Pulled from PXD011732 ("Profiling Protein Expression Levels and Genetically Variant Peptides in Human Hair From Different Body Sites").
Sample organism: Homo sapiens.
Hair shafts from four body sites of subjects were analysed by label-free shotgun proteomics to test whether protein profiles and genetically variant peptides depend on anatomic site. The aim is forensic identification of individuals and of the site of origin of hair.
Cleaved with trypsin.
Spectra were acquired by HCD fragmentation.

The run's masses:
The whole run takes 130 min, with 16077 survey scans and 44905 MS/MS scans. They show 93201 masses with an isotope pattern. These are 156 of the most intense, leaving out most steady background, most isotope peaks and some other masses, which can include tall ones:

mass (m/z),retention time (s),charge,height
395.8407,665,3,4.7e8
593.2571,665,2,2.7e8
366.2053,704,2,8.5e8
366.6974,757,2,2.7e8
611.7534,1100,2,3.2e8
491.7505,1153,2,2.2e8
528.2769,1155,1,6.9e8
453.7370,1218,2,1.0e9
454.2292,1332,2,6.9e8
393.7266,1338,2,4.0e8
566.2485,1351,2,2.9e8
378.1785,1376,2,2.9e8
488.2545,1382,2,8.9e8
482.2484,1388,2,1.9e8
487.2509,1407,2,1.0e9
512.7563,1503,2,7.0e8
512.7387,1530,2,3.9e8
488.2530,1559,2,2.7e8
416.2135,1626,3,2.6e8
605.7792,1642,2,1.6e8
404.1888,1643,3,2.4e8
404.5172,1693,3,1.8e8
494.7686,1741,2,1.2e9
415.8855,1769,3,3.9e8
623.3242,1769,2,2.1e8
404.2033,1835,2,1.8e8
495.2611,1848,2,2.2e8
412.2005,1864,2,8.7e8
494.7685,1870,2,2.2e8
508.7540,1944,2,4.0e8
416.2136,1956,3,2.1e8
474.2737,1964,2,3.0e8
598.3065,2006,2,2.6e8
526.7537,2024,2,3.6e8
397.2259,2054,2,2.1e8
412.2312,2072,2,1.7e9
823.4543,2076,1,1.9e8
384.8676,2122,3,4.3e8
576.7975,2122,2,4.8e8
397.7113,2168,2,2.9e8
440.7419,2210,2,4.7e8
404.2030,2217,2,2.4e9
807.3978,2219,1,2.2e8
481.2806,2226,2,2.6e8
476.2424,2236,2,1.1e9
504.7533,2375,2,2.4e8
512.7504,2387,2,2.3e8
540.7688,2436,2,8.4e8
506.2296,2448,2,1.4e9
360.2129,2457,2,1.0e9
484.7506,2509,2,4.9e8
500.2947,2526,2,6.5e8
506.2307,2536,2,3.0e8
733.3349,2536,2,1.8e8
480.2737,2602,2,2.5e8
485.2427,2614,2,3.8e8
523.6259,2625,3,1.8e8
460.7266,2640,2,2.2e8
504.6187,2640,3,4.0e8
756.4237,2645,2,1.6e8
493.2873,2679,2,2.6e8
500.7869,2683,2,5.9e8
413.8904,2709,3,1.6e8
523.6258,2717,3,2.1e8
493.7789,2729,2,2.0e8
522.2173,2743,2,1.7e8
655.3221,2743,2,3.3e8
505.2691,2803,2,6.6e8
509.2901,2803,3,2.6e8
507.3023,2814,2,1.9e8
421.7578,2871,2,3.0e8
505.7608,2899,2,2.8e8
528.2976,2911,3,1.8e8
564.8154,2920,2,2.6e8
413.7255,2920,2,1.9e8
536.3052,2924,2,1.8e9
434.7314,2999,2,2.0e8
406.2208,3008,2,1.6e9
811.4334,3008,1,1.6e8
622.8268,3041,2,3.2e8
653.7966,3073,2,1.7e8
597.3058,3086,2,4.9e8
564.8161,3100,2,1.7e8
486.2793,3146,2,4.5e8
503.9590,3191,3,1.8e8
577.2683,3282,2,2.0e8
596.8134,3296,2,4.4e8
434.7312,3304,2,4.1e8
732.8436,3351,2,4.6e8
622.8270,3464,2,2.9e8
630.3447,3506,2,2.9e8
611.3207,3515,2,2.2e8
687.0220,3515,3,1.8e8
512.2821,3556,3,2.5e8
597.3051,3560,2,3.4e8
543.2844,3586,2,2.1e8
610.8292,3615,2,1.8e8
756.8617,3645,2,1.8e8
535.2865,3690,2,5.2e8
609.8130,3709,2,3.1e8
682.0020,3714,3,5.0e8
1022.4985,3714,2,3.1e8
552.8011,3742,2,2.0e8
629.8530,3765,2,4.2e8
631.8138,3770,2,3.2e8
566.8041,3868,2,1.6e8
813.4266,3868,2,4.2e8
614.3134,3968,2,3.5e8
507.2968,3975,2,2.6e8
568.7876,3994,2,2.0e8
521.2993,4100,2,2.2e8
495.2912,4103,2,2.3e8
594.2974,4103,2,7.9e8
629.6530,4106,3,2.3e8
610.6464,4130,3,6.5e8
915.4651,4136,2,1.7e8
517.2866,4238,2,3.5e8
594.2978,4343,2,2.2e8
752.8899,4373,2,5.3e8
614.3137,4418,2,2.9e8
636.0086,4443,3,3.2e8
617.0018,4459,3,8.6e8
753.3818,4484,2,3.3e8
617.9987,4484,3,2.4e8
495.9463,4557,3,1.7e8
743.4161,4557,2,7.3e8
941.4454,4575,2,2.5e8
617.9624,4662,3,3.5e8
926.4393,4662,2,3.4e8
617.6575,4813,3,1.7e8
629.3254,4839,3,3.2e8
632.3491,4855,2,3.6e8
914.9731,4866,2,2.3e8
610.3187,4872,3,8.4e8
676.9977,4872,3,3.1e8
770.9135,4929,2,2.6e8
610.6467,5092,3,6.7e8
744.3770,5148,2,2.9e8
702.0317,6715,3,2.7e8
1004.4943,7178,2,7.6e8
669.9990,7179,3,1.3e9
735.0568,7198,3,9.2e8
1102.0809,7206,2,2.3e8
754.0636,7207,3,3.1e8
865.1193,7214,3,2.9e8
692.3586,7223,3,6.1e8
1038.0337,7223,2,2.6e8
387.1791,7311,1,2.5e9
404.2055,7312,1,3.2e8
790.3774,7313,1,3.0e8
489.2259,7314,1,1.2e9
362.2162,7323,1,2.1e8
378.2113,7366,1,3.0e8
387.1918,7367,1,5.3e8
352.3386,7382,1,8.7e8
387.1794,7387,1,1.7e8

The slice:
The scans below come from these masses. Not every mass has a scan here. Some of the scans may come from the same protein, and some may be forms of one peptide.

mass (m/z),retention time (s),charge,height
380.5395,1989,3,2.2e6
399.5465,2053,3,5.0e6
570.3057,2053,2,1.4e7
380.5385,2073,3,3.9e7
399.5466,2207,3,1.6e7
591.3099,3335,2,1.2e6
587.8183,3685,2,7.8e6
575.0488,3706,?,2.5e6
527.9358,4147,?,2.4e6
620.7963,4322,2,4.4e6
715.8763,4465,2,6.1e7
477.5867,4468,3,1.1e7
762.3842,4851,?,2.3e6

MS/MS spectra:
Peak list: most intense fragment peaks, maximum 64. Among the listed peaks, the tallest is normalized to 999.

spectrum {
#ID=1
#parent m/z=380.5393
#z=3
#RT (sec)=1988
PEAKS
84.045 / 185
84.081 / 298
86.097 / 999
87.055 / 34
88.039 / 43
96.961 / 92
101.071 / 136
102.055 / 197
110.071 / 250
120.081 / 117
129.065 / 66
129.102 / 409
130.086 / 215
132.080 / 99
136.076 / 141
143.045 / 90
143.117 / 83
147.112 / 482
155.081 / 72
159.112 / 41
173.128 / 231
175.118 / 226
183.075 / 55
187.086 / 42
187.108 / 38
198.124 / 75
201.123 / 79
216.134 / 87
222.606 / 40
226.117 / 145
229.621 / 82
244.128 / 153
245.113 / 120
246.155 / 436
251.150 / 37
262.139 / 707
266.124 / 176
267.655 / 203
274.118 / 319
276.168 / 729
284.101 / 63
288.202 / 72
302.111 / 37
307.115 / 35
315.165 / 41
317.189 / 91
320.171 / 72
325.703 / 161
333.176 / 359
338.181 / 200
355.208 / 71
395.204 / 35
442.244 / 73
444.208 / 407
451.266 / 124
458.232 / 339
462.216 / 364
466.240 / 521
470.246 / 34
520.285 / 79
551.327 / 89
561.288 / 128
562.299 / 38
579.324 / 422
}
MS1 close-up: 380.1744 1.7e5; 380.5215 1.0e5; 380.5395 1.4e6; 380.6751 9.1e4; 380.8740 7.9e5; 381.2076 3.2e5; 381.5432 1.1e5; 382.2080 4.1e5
Peak annotations: 147.112 = y1 | 262.139 = y2 | 333.176 = y3 | 462.216 = y4 | 561.288 = y5 | 470.246 = y8²⁺ | 201.123 = b2 | 338.181 = b3 | 466.240 = b4 | 579.324 = b5 | 129.102 = y1-H2O | 130.086 = y1-NH3 | 244.128 = y2-H2O | 245.113 = y2-NH3 | 315.165 = y3-H2O | 444.208 = y4-H2O | 222.606 = y4-H2O²⁺ | 320.171 = b3-H2O | 562.299 = b5-NH3 | 173.128 = a2 | 551.327 = a5 | 251.150 = internal LH | 266.124 = internal HQ | 84.045 = E-H2O immonium | 84.081 = K-NH3 immonium | 86.097 = L/I immonium | 88.039 = D immonium | 101.071 = Q immonium | 102.055 = E immonium | 110.071 = H immonium
What it could be:
1) SLHQLVEADK: 0.99

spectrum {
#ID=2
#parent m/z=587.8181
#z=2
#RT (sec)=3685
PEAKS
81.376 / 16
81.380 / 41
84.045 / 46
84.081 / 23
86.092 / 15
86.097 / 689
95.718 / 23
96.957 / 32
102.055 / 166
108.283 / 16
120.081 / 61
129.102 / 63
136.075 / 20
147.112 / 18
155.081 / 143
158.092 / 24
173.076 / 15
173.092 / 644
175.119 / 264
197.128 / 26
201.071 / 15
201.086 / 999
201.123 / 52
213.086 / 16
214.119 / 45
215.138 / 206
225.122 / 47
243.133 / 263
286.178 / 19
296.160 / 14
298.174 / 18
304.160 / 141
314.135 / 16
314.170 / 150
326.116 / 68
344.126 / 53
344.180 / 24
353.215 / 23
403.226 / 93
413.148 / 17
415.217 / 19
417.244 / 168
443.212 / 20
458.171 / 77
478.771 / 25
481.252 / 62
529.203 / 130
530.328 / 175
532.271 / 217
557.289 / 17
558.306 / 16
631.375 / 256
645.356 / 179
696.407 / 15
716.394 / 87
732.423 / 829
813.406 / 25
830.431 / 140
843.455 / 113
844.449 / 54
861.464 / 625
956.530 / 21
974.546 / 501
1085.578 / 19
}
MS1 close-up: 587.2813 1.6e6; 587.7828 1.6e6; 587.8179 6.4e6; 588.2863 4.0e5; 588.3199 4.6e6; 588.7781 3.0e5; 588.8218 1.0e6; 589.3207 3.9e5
Peak annotations: 175.119 = y1 | 304.160 = y2 | 417.244 = y3 | 530.328 = y4 | 631.375 = y5 | 732.423 = y6 | 861.464 = y7 | 974.546 = y8 | 201.086 = b2 | 314.170 = b3 | 443.212 = b4 | 158.092 = y1-NH3 | 843.455 = y7-H2O | 956.530 = y8-H2O | 478.771 = y8-H2O²⁺ | 1085.578 = y9-H2O | 296.160 = b3-H2O | 173.092 = a2 | 286.178 = a3 | 415.217 = a4 | 197.128 = internal TL-H2O | 215.138 = internal TL | 225.122 = internal EL-H2O | 243.133 = internal EL | 344.180 = internal LET | 84.045 = E-H2O immonium | 86.097 = L/I immonium | 102.055 = E immonium
What it could be:
1) AELETTLLER: 0.99

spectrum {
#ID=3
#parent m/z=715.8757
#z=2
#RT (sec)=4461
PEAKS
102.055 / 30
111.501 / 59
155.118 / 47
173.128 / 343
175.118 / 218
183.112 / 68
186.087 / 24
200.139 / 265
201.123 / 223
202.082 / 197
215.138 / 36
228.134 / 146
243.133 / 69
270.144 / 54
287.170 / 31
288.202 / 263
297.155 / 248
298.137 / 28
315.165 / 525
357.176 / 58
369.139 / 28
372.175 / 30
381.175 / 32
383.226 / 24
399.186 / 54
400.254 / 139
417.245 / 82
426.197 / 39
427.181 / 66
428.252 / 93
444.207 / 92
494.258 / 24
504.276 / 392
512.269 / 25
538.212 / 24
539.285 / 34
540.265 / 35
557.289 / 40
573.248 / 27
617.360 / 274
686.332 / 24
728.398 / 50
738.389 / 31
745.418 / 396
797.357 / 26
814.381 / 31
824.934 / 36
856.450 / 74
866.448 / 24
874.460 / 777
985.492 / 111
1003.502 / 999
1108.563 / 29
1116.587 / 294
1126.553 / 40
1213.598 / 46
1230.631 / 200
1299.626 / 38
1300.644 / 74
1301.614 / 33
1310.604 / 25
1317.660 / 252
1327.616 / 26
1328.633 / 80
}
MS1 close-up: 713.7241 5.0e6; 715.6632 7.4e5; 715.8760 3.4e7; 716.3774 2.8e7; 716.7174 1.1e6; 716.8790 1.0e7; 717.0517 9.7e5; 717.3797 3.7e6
Peak annotations: 175.118 = y1 | 288.202 = y2 | 417.245 = y3 | 504.276 = y4 | 617.360 = y5 | 745.418 = y6 | 874.460 = y7 | 1003.502 = y8 | 1116.587 = y9 | 1230.631 = y10 | 1317.660 = y11 | 201.123 = b2 | 315.165 = b3 | 428.252 = b4 | 557.289 = b5 | 686.332 = b6 | 728.398 = y6-NH3 | 856.450 = y7-H2O | 985.492 = y8-H2O | 1213.598 = y10-NH3 | 1300.644 = y11-NH3 | 183.112 = b2-H2O | 297.155 = b3-H2O | 298.137 = b3-NH3 | 539.285 = b5-H2O | 540.265 = b5-NH3 | 797.357 = b7-NH3 | 173.128 = a2 | 287.170 = a3 | 400.254 = a4 | 200.139 = internal NL-CO | 202.082 = internal SN | 215.138 = internal LE-CO | 228.134 = internal NL | 243.133 = internal LE | 357.176 = internal NLE | 372.175 = internal LEE | 444.207 = internal SNLE | 102.055 = E immonium
What it could be:
1) ISNLEEQLSEIR: 0.99

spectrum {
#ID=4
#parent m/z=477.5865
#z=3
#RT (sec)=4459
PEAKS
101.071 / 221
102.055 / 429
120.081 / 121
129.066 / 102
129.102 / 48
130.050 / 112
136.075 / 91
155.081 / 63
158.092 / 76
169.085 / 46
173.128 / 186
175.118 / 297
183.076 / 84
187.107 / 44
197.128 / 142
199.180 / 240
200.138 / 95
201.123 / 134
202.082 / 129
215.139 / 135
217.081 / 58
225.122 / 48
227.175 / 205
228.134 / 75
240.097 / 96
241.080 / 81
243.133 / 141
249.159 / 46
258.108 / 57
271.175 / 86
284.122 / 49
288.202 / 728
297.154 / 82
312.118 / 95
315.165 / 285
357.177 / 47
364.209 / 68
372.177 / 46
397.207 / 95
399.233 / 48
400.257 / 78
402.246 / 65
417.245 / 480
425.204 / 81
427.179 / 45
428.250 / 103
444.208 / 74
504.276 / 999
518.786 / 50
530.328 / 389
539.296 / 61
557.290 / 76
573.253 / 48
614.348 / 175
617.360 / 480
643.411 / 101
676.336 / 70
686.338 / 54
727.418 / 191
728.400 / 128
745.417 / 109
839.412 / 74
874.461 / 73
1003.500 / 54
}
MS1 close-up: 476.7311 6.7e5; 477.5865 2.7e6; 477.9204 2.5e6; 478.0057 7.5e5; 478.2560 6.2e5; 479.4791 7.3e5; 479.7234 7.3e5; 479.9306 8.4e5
The same neutral mass as scan 3, in a different charge state and at about the same time. Shared peaks include scan 3's y1, y2, y3, y4, y5, y6, y7 and y8.
Peak annotations: 175.118 = y1 | 288.202 = y2 | 417.245 = y3 | 504.276 = y4 | 617.360 = y5 | 745.417 = y6 | 874.461 = y7 | 1003.500 = y8 | 201.123 = b2 | 315.165 = b3 | 428.250 = b4 | 557.290 = b5 | 686.338 = b6 | 158.092 = y1-NH3 | 271.175 = y2-NH3 | 399.233 = y3-H2O | 364.209 = y6-H2O²⁺ | 297.154 = b3-H2O | 173.128 = a2 | 400.257 = a4 | 200.138 = internal NL-CO | 202.082 = internal SN | 215.139 = internal LE-CO | 217.081 = internal SE | 225.122 = internal LE-H2O | 228.134 = internal NL | 240.097 = internal EQ-H2O | 243.133 = internal LE | 258.108 = internal EQ | 357.177 = internal NLE | 372.177 = internal LEE | 444.208 = internal SNLE | 101.071 = Q immonium | 102.055 = E immonium
What it could be:
1) ISNLEEQLSEIR: 0.99

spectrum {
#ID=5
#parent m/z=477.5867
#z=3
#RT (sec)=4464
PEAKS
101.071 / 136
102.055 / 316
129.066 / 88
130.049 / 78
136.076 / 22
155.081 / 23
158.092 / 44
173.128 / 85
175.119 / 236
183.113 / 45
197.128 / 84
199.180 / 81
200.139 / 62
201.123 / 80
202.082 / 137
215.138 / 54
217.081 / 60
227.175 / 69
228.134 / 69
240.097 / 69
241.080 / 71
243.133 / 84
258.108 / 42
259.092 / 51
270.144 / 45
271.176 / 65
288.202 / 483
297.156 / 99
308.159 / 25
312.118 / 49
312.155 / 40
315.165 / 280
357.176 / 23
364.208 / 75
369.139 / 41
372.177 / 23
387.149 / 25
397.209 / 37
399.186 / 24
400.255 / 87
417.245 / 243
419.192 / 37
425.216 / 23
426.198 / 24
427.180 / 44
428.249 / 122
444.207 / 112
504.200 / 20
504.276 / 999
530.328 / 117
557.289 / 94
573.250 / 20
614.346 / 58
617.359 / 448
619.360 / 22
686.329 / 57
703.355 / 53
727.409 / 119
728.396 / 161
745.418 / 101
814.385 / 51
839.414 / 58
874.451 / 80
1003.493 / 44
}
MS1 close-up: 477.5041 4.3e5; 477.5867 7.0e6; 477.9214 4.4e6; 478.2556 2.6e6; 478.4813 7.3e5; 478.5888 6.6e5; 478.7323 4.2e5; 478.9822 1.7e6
The same precursor as scan 4 and at about the same time. The peaks in common include that scan's y1, y2, y3, y4, y5, y6, y7 and y8.
Peak annotations: 175.119 = y1 | 288.202 = y2 | 417.245 = y3 | 504.276 = y4 | 617.359 = y5 | 745.418 = y6 | 874.451 = y7 | 1003.493 = y8 | 201.123 = b2 | 315.165 = b3 | 428.249 = b4 | 557.289 = b5 | 686.329 = b6 | 814.385 = b7 | 158.092 = y1-NH3 | 271.176 = y2-NH3 | 727.409 = y6-H2O | 728.396 = y6-NH3 | 364.208 = y6-H2O²⁺ | 183.113 = b2-H2O | 297.156 = b3-H2O | 173.128 = a2 | 400.255 = a4 | 200.139 = internal NL-CO | 202.082 = internal SN | 215.138 = internal LE-CO | 217.081 = internal SE | 228.134 = internal NL | 240.097 = internal EQ-H2O | 241.080 = internal EE-H2O | 243.133 = internal LE | 258.108 = internal EQ | 259.092 = internal EE | 357.176 = internal NLE | 369.139 = internal EEQ-H2O | 372.177 = internal LEE | 387.149 = internal EEQ | 444.207 = internal SNLE | 101.071 = Q immonium | 102.055 = E immonium
What it could be:
1) ISNLEEQLSEIR: 0.99

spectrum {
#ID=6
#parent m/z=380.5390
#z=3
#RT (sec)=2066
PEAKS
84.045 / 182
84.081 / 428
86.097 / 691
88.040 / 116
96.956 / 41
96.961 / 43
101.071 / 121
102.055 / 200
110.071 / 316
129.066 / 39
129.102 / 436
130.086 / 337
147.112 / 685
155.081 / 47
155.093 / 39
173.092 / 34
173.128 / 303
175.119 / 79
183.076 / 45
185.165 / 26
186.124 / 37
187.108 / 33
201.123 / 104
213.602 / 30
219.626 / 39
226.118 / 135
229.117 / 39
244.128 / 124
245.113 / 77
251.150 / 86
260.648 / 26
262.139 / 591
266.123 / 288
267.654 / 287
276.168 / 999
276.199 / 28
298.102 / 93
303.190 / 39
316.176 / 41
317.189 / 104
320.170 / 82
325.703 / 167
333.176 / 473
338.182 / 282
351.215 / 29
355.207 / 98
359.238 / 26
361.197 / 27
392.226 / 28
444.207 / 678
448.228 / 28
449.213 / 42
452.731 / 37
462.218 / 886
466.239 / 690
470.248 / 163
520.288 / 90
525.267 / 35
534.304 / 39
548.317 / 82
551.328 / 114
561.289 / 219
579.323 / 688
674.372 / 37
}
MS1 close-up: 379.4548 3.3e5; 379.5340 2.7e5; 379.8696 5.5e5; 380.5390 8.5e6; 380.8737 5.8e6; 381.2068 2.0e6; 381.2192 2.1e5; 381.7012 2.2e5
The same precursor as scan 1. The peaks in common include scan 1's b4, b5, y1, y2, y3, y4, y5 and y8²⁺.
Peak annotations: 147.112 = y1 | 262.139 = y2 | 333.176 = y3 | 462.218 = y4 | 561.289 = y5 | 674.372 = y6 | 470.248 = y8²⁺ | 201.123 = b2 | 338.182 = b3 | 466.239 = b4 | 579.323 = b5 | 129.102 = y1-H2O | 130.086 = y1-NH3 | 244.128 = y2-H2O | 245.113 = y2-NH3 | 444.207 = y4-H2O | 320.170 = b3-H2O | 448.228 = b4-H2O | 449.213 = b4-NH3 | 173.128 = a2 | 551.328 = a5 | 229.117 = internal VE | 251.150 = internal LH | 266.123 = internal HQ | 84.045 = E-H2O immonium | 84.081 = K-NH3 immonium | 86.097 = L/I immonium | 88.040 = D immonium | 101.071 = Q immonium | 102.055 = E immonium | 110.071 = H immonium
What it could be:
1) SLHQLVEADK: 0.99

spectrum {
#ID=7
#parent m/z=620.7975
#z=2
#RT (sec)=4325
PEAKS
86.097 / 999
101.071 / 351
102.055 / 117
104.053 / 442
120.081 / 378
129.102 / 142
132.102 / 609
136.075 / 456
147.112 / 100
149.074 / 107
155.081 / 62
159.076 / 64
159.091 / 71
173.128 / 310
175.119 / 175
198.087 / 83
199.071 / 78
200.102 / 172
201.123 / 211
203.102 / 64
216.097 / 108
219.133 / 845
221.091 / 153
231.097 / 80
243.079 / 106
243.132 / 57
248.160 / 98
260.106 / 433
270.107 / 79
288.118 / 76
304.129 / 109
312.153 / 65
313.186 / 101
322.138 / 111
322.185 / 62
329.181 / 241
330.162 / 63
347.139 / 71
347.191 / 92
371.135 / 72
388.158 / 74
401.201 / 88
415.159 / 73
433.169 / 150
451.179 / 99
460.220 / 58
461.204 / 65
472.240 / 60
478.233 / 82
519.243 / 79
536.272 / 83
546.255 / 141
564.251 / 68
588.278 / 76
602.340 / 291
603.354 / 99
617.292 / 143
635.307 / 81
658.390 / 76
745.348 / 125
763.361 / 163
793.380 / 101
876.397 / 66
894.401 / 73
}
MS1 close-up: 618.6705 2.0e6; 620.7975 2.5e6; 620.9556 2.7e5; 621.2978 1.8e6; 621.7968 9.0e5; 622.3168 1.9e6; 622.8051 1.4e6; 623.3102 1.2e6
Peak annotations: 132.102 = y1 | 219.133 = y2 | 347.191 = y3 | 478.233 = y4 | 221.091 = b2 | 322.138 = b3 | 451.179 = b4 | 635.307 = b6 | 763.361 = b7 | 894.401 = b8 | 201.123 = y2-H2O | 329.181 = y3-H2O | 330.162 = y3-NH3 | 460.220 = y4-H2O | 461.204 = y4-NH3 | 588.278 = y5-H2O | 304.129 = b3-H2O | 433.169 = b4-H2O | 546.255 = b5-H2O | 617.292 = b6-H2O | 745.348 = b7-H2O | 876.397 = b8-H2O | 159.076 = internal GT | 198.087 = internal QS-H2O | 200.102 = internal AQ | 203.102 = internal TE-CO | 216.097 = internal QS | 231.097 = internal TE | 243.132 = internal EL | 260.106 = internal QM | 270.107 = internal GTE-H2O | 288.118 = internal GTE | 313.186 = internal LAQ | 347.139 = internal MQS | 401.201 = internal GTEL | 86.097 = L/I immonium | 101.071 = Q immonium | 102.055 = E immonium | 104.053 = M immonium | 136.075 = Y immonium
What it could be:
1) YGTELAQMQSL: 0.99

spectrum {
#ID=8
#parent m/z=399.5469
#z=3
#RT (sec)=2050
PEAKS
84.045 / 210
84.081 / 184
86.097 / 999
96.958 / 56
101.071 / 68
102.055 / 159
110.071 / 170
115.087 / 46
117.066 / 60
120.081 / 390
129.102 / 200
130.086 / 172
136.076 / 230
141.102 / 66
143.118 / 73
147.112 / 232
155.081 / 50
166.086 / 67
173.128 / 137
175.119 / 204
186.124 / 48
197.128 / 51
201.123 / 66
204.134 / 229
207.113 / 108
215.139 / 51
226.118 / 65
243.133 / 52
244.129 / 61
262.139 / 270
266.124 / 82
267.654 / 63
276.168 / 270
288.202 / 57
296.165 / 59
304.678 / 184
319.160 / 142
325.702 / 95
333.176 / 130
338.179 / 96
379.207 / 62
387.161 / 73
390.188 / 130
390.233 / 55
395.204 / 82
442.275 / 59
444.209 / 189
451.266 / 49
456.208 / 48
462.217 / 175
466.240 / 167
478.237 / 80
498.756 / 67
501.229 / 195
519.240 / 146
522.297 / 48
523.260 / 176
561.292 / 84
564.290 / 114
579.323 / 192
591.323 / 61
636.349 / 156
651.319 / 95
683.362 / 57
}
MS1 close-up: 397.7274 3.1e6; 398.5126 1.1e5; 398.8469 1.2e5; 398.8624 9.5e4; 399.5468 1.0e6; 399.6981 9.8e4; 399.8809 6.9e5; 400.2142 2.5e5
Relative to scan 1, this peptide measures about 57.02 Da heavier. The peaks in common include that scan's b2, y1, y2, y3, y4 and y5. Shifted by that mass, divided by the ion's charge: scan 1's b3 to 395.204, b4 to 523.260, b5 to 636.349, y8²⁺ to 498.756.
Peak annotations: 147.112 = y1 | 262.139 = y2 | 333.176 = y3 | 462.217 = y4 | 561.292 = y5 | 498.756 = y8²⁺ | 201.123 = b2 | 395.204 = b3 | 523.260 = b4 | 636.349 = b5 | 129.102 = y1-H2O | 130.086 = y1-NH3 | 244.129 = y2-H2O | 444.209 = y4-H2O | 173.128 = a2 | 84.045 = E-H2O immonium | 84.081 = K-NH3 immonium | 86.097 = L/I immonium | 101.071 = Q immonium | 102.055 = E immonium | 110.071 = H immonium
What it could be:
1) SLH(+57.02)QLVEADK: 0.65
2) none of these: 0.35

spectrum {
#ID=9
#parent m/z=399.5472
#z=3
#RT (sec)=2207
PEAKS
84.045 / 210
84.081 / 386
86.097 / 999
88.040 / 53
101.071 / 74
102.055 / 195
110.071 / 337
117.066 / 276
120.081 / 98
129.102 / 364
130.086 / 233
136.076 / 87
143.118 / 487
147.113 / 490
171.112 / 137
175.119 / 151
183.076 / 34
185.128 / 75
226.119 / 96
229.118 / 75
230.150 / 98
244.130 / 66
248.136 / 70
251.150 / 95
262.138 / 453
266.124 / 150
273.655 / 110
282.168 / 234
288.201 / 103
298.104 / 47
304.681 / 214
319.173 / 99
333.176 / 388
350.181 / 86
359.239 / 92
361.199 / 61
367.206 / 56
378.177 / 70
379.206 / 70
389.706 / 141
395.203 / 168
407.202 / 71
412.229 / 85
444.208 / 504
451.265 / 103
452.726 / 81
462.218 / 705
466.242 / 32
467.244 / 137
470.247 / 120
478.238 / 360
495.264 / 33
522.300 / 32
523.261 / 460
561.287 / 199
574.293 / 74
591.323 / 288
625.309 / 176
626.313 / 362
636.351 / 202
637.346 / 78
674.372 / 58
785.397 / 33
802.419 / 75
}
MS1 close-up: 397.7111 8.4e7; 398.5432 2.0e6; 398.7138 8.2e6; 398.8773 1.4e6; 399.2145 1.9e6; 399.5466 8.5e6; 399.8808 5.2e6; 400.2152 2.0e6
Relative to scan 1, this peptide measures about 57.02 Da heavier. Shared peaks include scan 1's y1, y2, y3, y4, y5 and y8²⁺. Shifted by that mass: scan 1's b3 to 395.203, b4 to 523.261, b5 to 636.351.
Peak annotations: 147.113 = y1 | 262.138 = y2 | 333.176 = y3 | 462.218 = y4 | 561.287 = y5 | 674.372 = y6 | 470.247 = y8²⁺ | 395.203 = b3 | 523.261 = b4 | 636.351 = b5 | 129.102 = y1-H2O | 130.086 = y1-NH3 | 244.130 = y2-H2O | 444.208 = y4-H2O | 785.397 = y7-NH3 | 117.066 = a1 | 230.150 = a2 | 367.206 = a3 | 495.264 = a4 | 229.118 = internal VE | 251.150 = internal LH | 266.124 = internal HQ | 379.206 = internal LHQ | 84.045 = E-H2O immonium | 84.081 = K-NH3 immonium | 86.097 = L/I immonium | 88.040 = D immonium | 101.071 = Q immonium | 102.055 = E immonium | 110.071 = H immonium
What it could be:
1) (+57.02)-SLHQLVEADK: 0.65
2) none of these: 0.35

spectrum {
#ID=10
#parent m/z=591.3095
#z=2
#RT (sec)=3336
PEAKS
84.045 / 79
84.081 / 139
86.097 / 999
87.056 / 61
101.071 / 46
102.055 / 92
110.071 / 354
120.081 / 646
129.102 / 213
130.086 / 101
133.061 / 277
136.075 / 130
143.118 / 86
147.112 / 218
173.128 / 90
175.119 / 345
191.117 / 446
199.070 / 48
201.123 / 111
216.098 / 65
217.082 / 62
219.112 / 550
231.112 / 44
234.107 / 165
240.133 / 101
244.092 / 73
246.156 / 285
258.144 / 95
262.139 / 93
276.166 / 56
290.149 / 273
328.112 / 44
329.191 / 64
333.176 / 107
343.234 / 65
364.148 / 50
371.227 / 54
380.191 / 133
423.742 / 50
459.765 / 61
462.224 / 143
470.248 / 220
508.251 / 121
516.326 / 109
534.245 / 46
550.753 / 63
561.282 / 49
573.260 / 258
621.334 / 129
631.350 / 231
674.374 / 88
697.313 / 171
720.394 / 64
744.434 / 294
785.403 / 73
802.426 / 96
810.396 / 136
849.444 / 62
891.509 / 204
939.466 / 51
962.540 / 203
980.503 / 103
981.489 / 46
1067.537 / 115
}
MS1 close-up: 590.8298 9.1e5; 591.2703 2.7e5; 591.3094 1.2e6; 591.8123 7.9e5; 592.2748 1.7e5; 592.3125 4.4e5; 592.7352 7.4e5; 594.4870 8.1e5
Compared with scan 1, this peptide measures about 42.01 Da heavier. The peaks in common include scan 1's y1, y2, y3, y4, y5 and y8²⁺. Moved by the same mass: scan 1's b3 to 380.191, b4 to 508.251, b5 to 621.334.
Peak annotations: 147.112 = y1 | 262.139 = y2 | 333.176 = y3 | 462.224 = y4 | 561.282 = y5 | 674.374 = y6 | 802.426 = y7 | 470.248 = y8²⁺ | 380.191 = b3 | 508.251 = b4 | 621.334 = b5 | 720.394 = b6 | 849.444 = b7 | 129.102 = y1-H2O | 130.086 = y1-NH3 | 785.403 = y7-NH3 | 102.055 = a1 | 84.045 = E-H2O immonium | 84.081 = K-NH3 immonium | 86.097 = L/I immonium | 101.071 = Q immonium | 110.071 = H immonium
What it could be:
1) (+42.01)-SLHQLVEADK: 0.75
2) none of these: 0.25

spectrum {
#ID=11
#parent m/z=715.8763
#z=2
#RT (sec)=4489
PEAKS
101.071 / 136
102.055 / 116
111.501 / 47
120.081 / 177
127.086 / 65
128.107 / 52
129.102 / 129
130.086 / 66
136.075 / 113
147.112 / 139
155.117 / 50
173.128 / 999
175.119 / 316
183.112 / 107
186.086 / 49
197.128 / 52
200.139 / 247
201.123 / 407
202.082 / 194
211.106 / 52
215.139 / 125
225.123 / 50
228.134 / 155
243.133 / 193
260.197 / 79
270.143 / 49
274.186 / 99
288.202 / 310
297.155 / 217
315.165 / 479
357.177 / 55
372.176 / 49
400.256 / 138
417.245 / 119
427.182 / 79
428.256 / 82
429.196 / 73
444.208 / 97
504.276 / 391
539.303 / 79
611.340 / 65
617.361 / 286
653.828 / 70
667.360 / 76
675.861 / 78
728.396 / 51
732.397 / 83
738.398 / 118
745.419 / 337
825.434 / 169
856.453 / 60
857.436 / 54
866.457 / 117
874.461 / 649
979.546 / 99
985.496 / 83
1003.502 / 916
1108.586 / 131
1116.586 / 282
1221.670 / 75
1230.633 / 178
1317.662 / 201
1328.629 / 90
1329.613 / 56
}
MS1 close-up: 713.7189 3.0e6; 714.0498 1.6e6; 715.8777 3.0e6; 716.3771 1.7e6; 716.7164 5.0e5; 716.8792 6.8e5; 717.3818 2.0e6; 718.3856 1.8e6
The same neutral mass as scan 5, in a different charge state and at about the same time. Shared peaks include that scan's y1, y2, y3, y4, y5, y6, y7 and y8.
Peak annotations: 175.119 = y1 | 288.202 = y2 | 417.245 = y3 | 504.276 = y4 | 617.361 = y5 | 745.419 = y6 | 874.461 = y7 | 1003.502 = y8 | 1116.586 = y9 | 1230.633 = y10 | 1317.662 = y11 | 201.123 = b2 | 315.165 = b3 | 728.396 = y6-NH3 | 856.453 = y7-H2O | 857.436 = y7-NH3 | 985.496 = y8-H2O | 183.112 = b2-H2O | 297.155 = b3-H2O | 173.128 = a2 | 200.139 = internal NL-CO | 202.082 = internal SN | 215.139 = internal LE-CO | 225.123 = internal LE-H2O | 228.134 = internal NL | 243.133 = internal LE | 357.177 = internal NLE | 372.176 = internal LEE | 444.208 = internal SNLE | 101.071 = Q immonium | 102.055 = E immonium
What it could be:
1) ISNLEEQLSEIR: 0.99

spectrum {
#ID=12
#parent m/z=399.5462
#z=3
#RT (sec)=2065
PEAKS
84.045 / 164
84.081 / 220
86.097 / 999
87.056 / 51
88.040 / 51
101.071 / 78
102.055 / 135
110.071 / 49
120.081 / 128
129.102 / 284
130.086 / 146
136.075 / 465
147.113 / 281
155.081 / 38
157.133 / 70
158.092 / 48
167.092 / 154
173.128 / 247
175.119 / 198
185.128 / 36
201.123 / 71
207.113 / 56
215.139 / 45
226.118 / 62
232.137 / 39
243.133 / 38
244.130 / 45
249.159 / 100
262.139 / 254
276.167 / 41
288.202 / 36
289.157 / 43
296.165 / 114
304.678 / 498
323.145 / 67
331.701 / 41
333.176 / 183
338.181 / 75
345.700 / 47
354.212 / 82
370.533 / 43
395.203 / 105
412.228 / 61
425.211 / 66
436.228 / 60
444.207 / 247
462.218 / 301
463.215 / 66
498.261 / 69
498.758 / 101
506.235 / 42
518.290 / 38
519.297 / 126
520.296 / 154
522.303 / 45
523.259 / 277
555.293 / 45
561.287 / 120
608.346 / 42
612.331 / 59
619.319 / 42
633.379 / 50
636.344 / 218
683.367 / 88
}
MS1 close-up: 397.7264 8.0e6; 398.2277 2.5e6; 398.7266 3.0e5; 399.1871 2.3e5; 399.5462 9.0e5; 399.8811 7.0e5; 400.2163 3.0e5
Relative to scan 1, this peptide measures about 57.02 Da heavier. Shared peaks include that scan's b2, y1, y2, y3, y4 and y5. Shifted by that mass, divided by the ion's charge: scan 1's b3 to 395.203, b4 to 523.259, b5 to 636.344, y8²⁺ to 498.758.
Peak annotations: 147.113 = y1 | 262.139 = y2 | 333.176 = y3 | 167.092 = y3²⁺ | 462.218 = y4 | 561.287 = y5 | 498.758 = y8²⁺ | 370.533 = y9³⁺ | 201.123 = b2 | 395.203 = b3 | 523.259 = b4 | 636.344 = b5 | 129.102 = y1-H2O | 130.086 = y1-NH3 | 244.130 = y2-H2O | 444.207 = y4-H2O | 506.235 = b4-NH3 | 619.319 = b5-NH3 | 173.128 = a2 | 608.346 = a5 | 323.145 = internal H(+57.02)Q | 436.228 = internal LH(+57.02)Q | 84.045 = E-H2O immonium | 84.081 = K-NH3 immonium | 86.097 = L/I immonium | 88.040 = D immonium | 101.071 = Q immonium | 102.055 = E immonium | 110.071 = H immonium
What it could be:
1) SLH(+57.02)QLVEADK: 0.70
2) none of these: 0.30

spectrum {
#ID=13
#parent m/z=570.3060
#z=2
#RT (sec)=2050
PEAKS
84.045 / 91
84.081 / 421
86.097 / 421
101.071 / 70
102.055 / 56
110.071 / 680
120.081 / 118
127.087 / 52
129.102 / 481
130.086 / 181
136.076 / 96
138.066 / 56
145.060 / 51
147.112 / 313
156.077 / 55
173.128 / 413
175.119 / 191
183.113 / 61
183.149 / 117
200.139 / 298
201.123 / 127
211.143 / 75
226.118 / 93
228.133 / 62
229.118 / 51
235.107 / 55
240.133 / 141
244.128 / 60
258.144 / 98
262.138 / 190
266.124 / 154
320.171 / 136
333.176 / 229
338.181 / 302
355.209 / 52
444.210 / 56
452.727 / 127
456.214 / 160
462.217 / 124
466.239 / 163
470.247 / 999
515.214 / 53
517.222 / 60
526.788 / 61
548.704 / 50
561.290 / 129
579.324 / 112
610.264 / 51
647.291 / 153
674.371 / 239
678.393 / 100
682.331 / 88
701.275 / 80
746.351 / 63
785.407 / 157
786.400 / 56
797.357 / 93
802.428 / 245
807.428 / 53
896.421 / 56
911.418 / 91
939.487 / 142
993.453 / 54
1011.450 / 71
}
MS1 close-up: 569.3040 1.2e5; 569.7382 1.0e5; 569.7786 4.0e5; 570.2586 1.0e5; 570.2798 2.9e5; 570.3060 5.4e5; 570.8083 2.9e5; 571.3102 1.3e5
The same neutral mass as scan 1, at another charge. Recurring here: scan 1's b4, b5, y1, y2, y3, y4, y5 and y8²⁺.
Peak annotations: 147.112 = y1 | 262.138 = y2 | 333.176 = y3 | 462.217 = y4 | 561.290 = y5 | 674.371 = y6 | 802.428 = y7 | 939.487 = y8 | 470.247 = y8²⁺ | 526.788 = y9²⁺ | 201.123 = b2 | 338.181 = b3 | 466.239 = b4 | 579.324 = b5 | 678.393 = b6 | 807.428 = b7 | 129.102 = y1-H2O | 130.086 = y1-NH3 | 244.128 = y2-H2O | 444.210 = y4-H2O | 785.407 = y7-NH3 | 183.113 = b2-H2O | 320.171 = b3-H2O | 173.128 = a2 | 229.118 = internal VE | 266.124 = internal HQ | 84.045 = E-H2O immonium | 84.081 = K-NH3 immonium | 86.097 = L/I immonium | 101.071 = Q immonium | 102.055 = E immonium | 110.071 = H immonium
What it could be:
1) SLHQLVEADK: 0.99
Looks chimeric with: KDVDC(+57.02)AYLR, charge 2, m/z 570.28; its peaks: 175.119 = y1 | 682.331 = y5 | 797.357 = y6 | 896.421 = y7 | 1011.450 = y8

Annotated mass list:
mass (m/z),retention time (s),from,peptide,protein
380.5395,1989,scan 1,SLHQLVEADK,KRT37 (or a close relative)
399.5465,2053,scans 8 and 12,SLH(+57.02)QLVEADK (uncertain),"KRT37 (or a close relative), if the peptide is right"
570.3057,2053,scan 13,SLHQLVEADK,KRT37 (or a close relative)
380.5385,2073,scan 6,SLHQLVEADK,KRT37 (or a close relative)
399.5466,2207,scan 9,(+57.02)-SLHQLVEADK (uncertain),"KRT37 (or a close relative), if the peptide is right"
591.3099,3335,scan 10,(+42.01)-SLHQLVEADK (uncertain),"KRT37 (or a close relative), if the peptide is right"
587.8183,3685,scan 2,AELETTLLER,KRT37 (or a close relative)
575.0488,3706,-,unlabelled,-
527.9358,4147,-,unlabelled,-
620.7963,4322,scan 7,YGTELAQMQSL,KRT37 (or a close relative)
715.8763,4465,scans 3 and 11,ISNLEEQLSEIR,KRT37 (or a close relative)
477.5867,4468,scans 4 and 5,ISNLEEQLSEIR,KRT37 (or a close relative)
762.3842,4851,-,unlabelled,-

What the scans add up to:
- Scans 1, 2, 3, 4, 5, 6, 7, 11 and 13: 4 peptides of Keratin, type I cuticular Ha7 (KRT37, O76014). These scans cover residues 130-139, 198-207 and 355-377 of its 449 residues. Scans 8, 9, 10 and 12 may belong here too.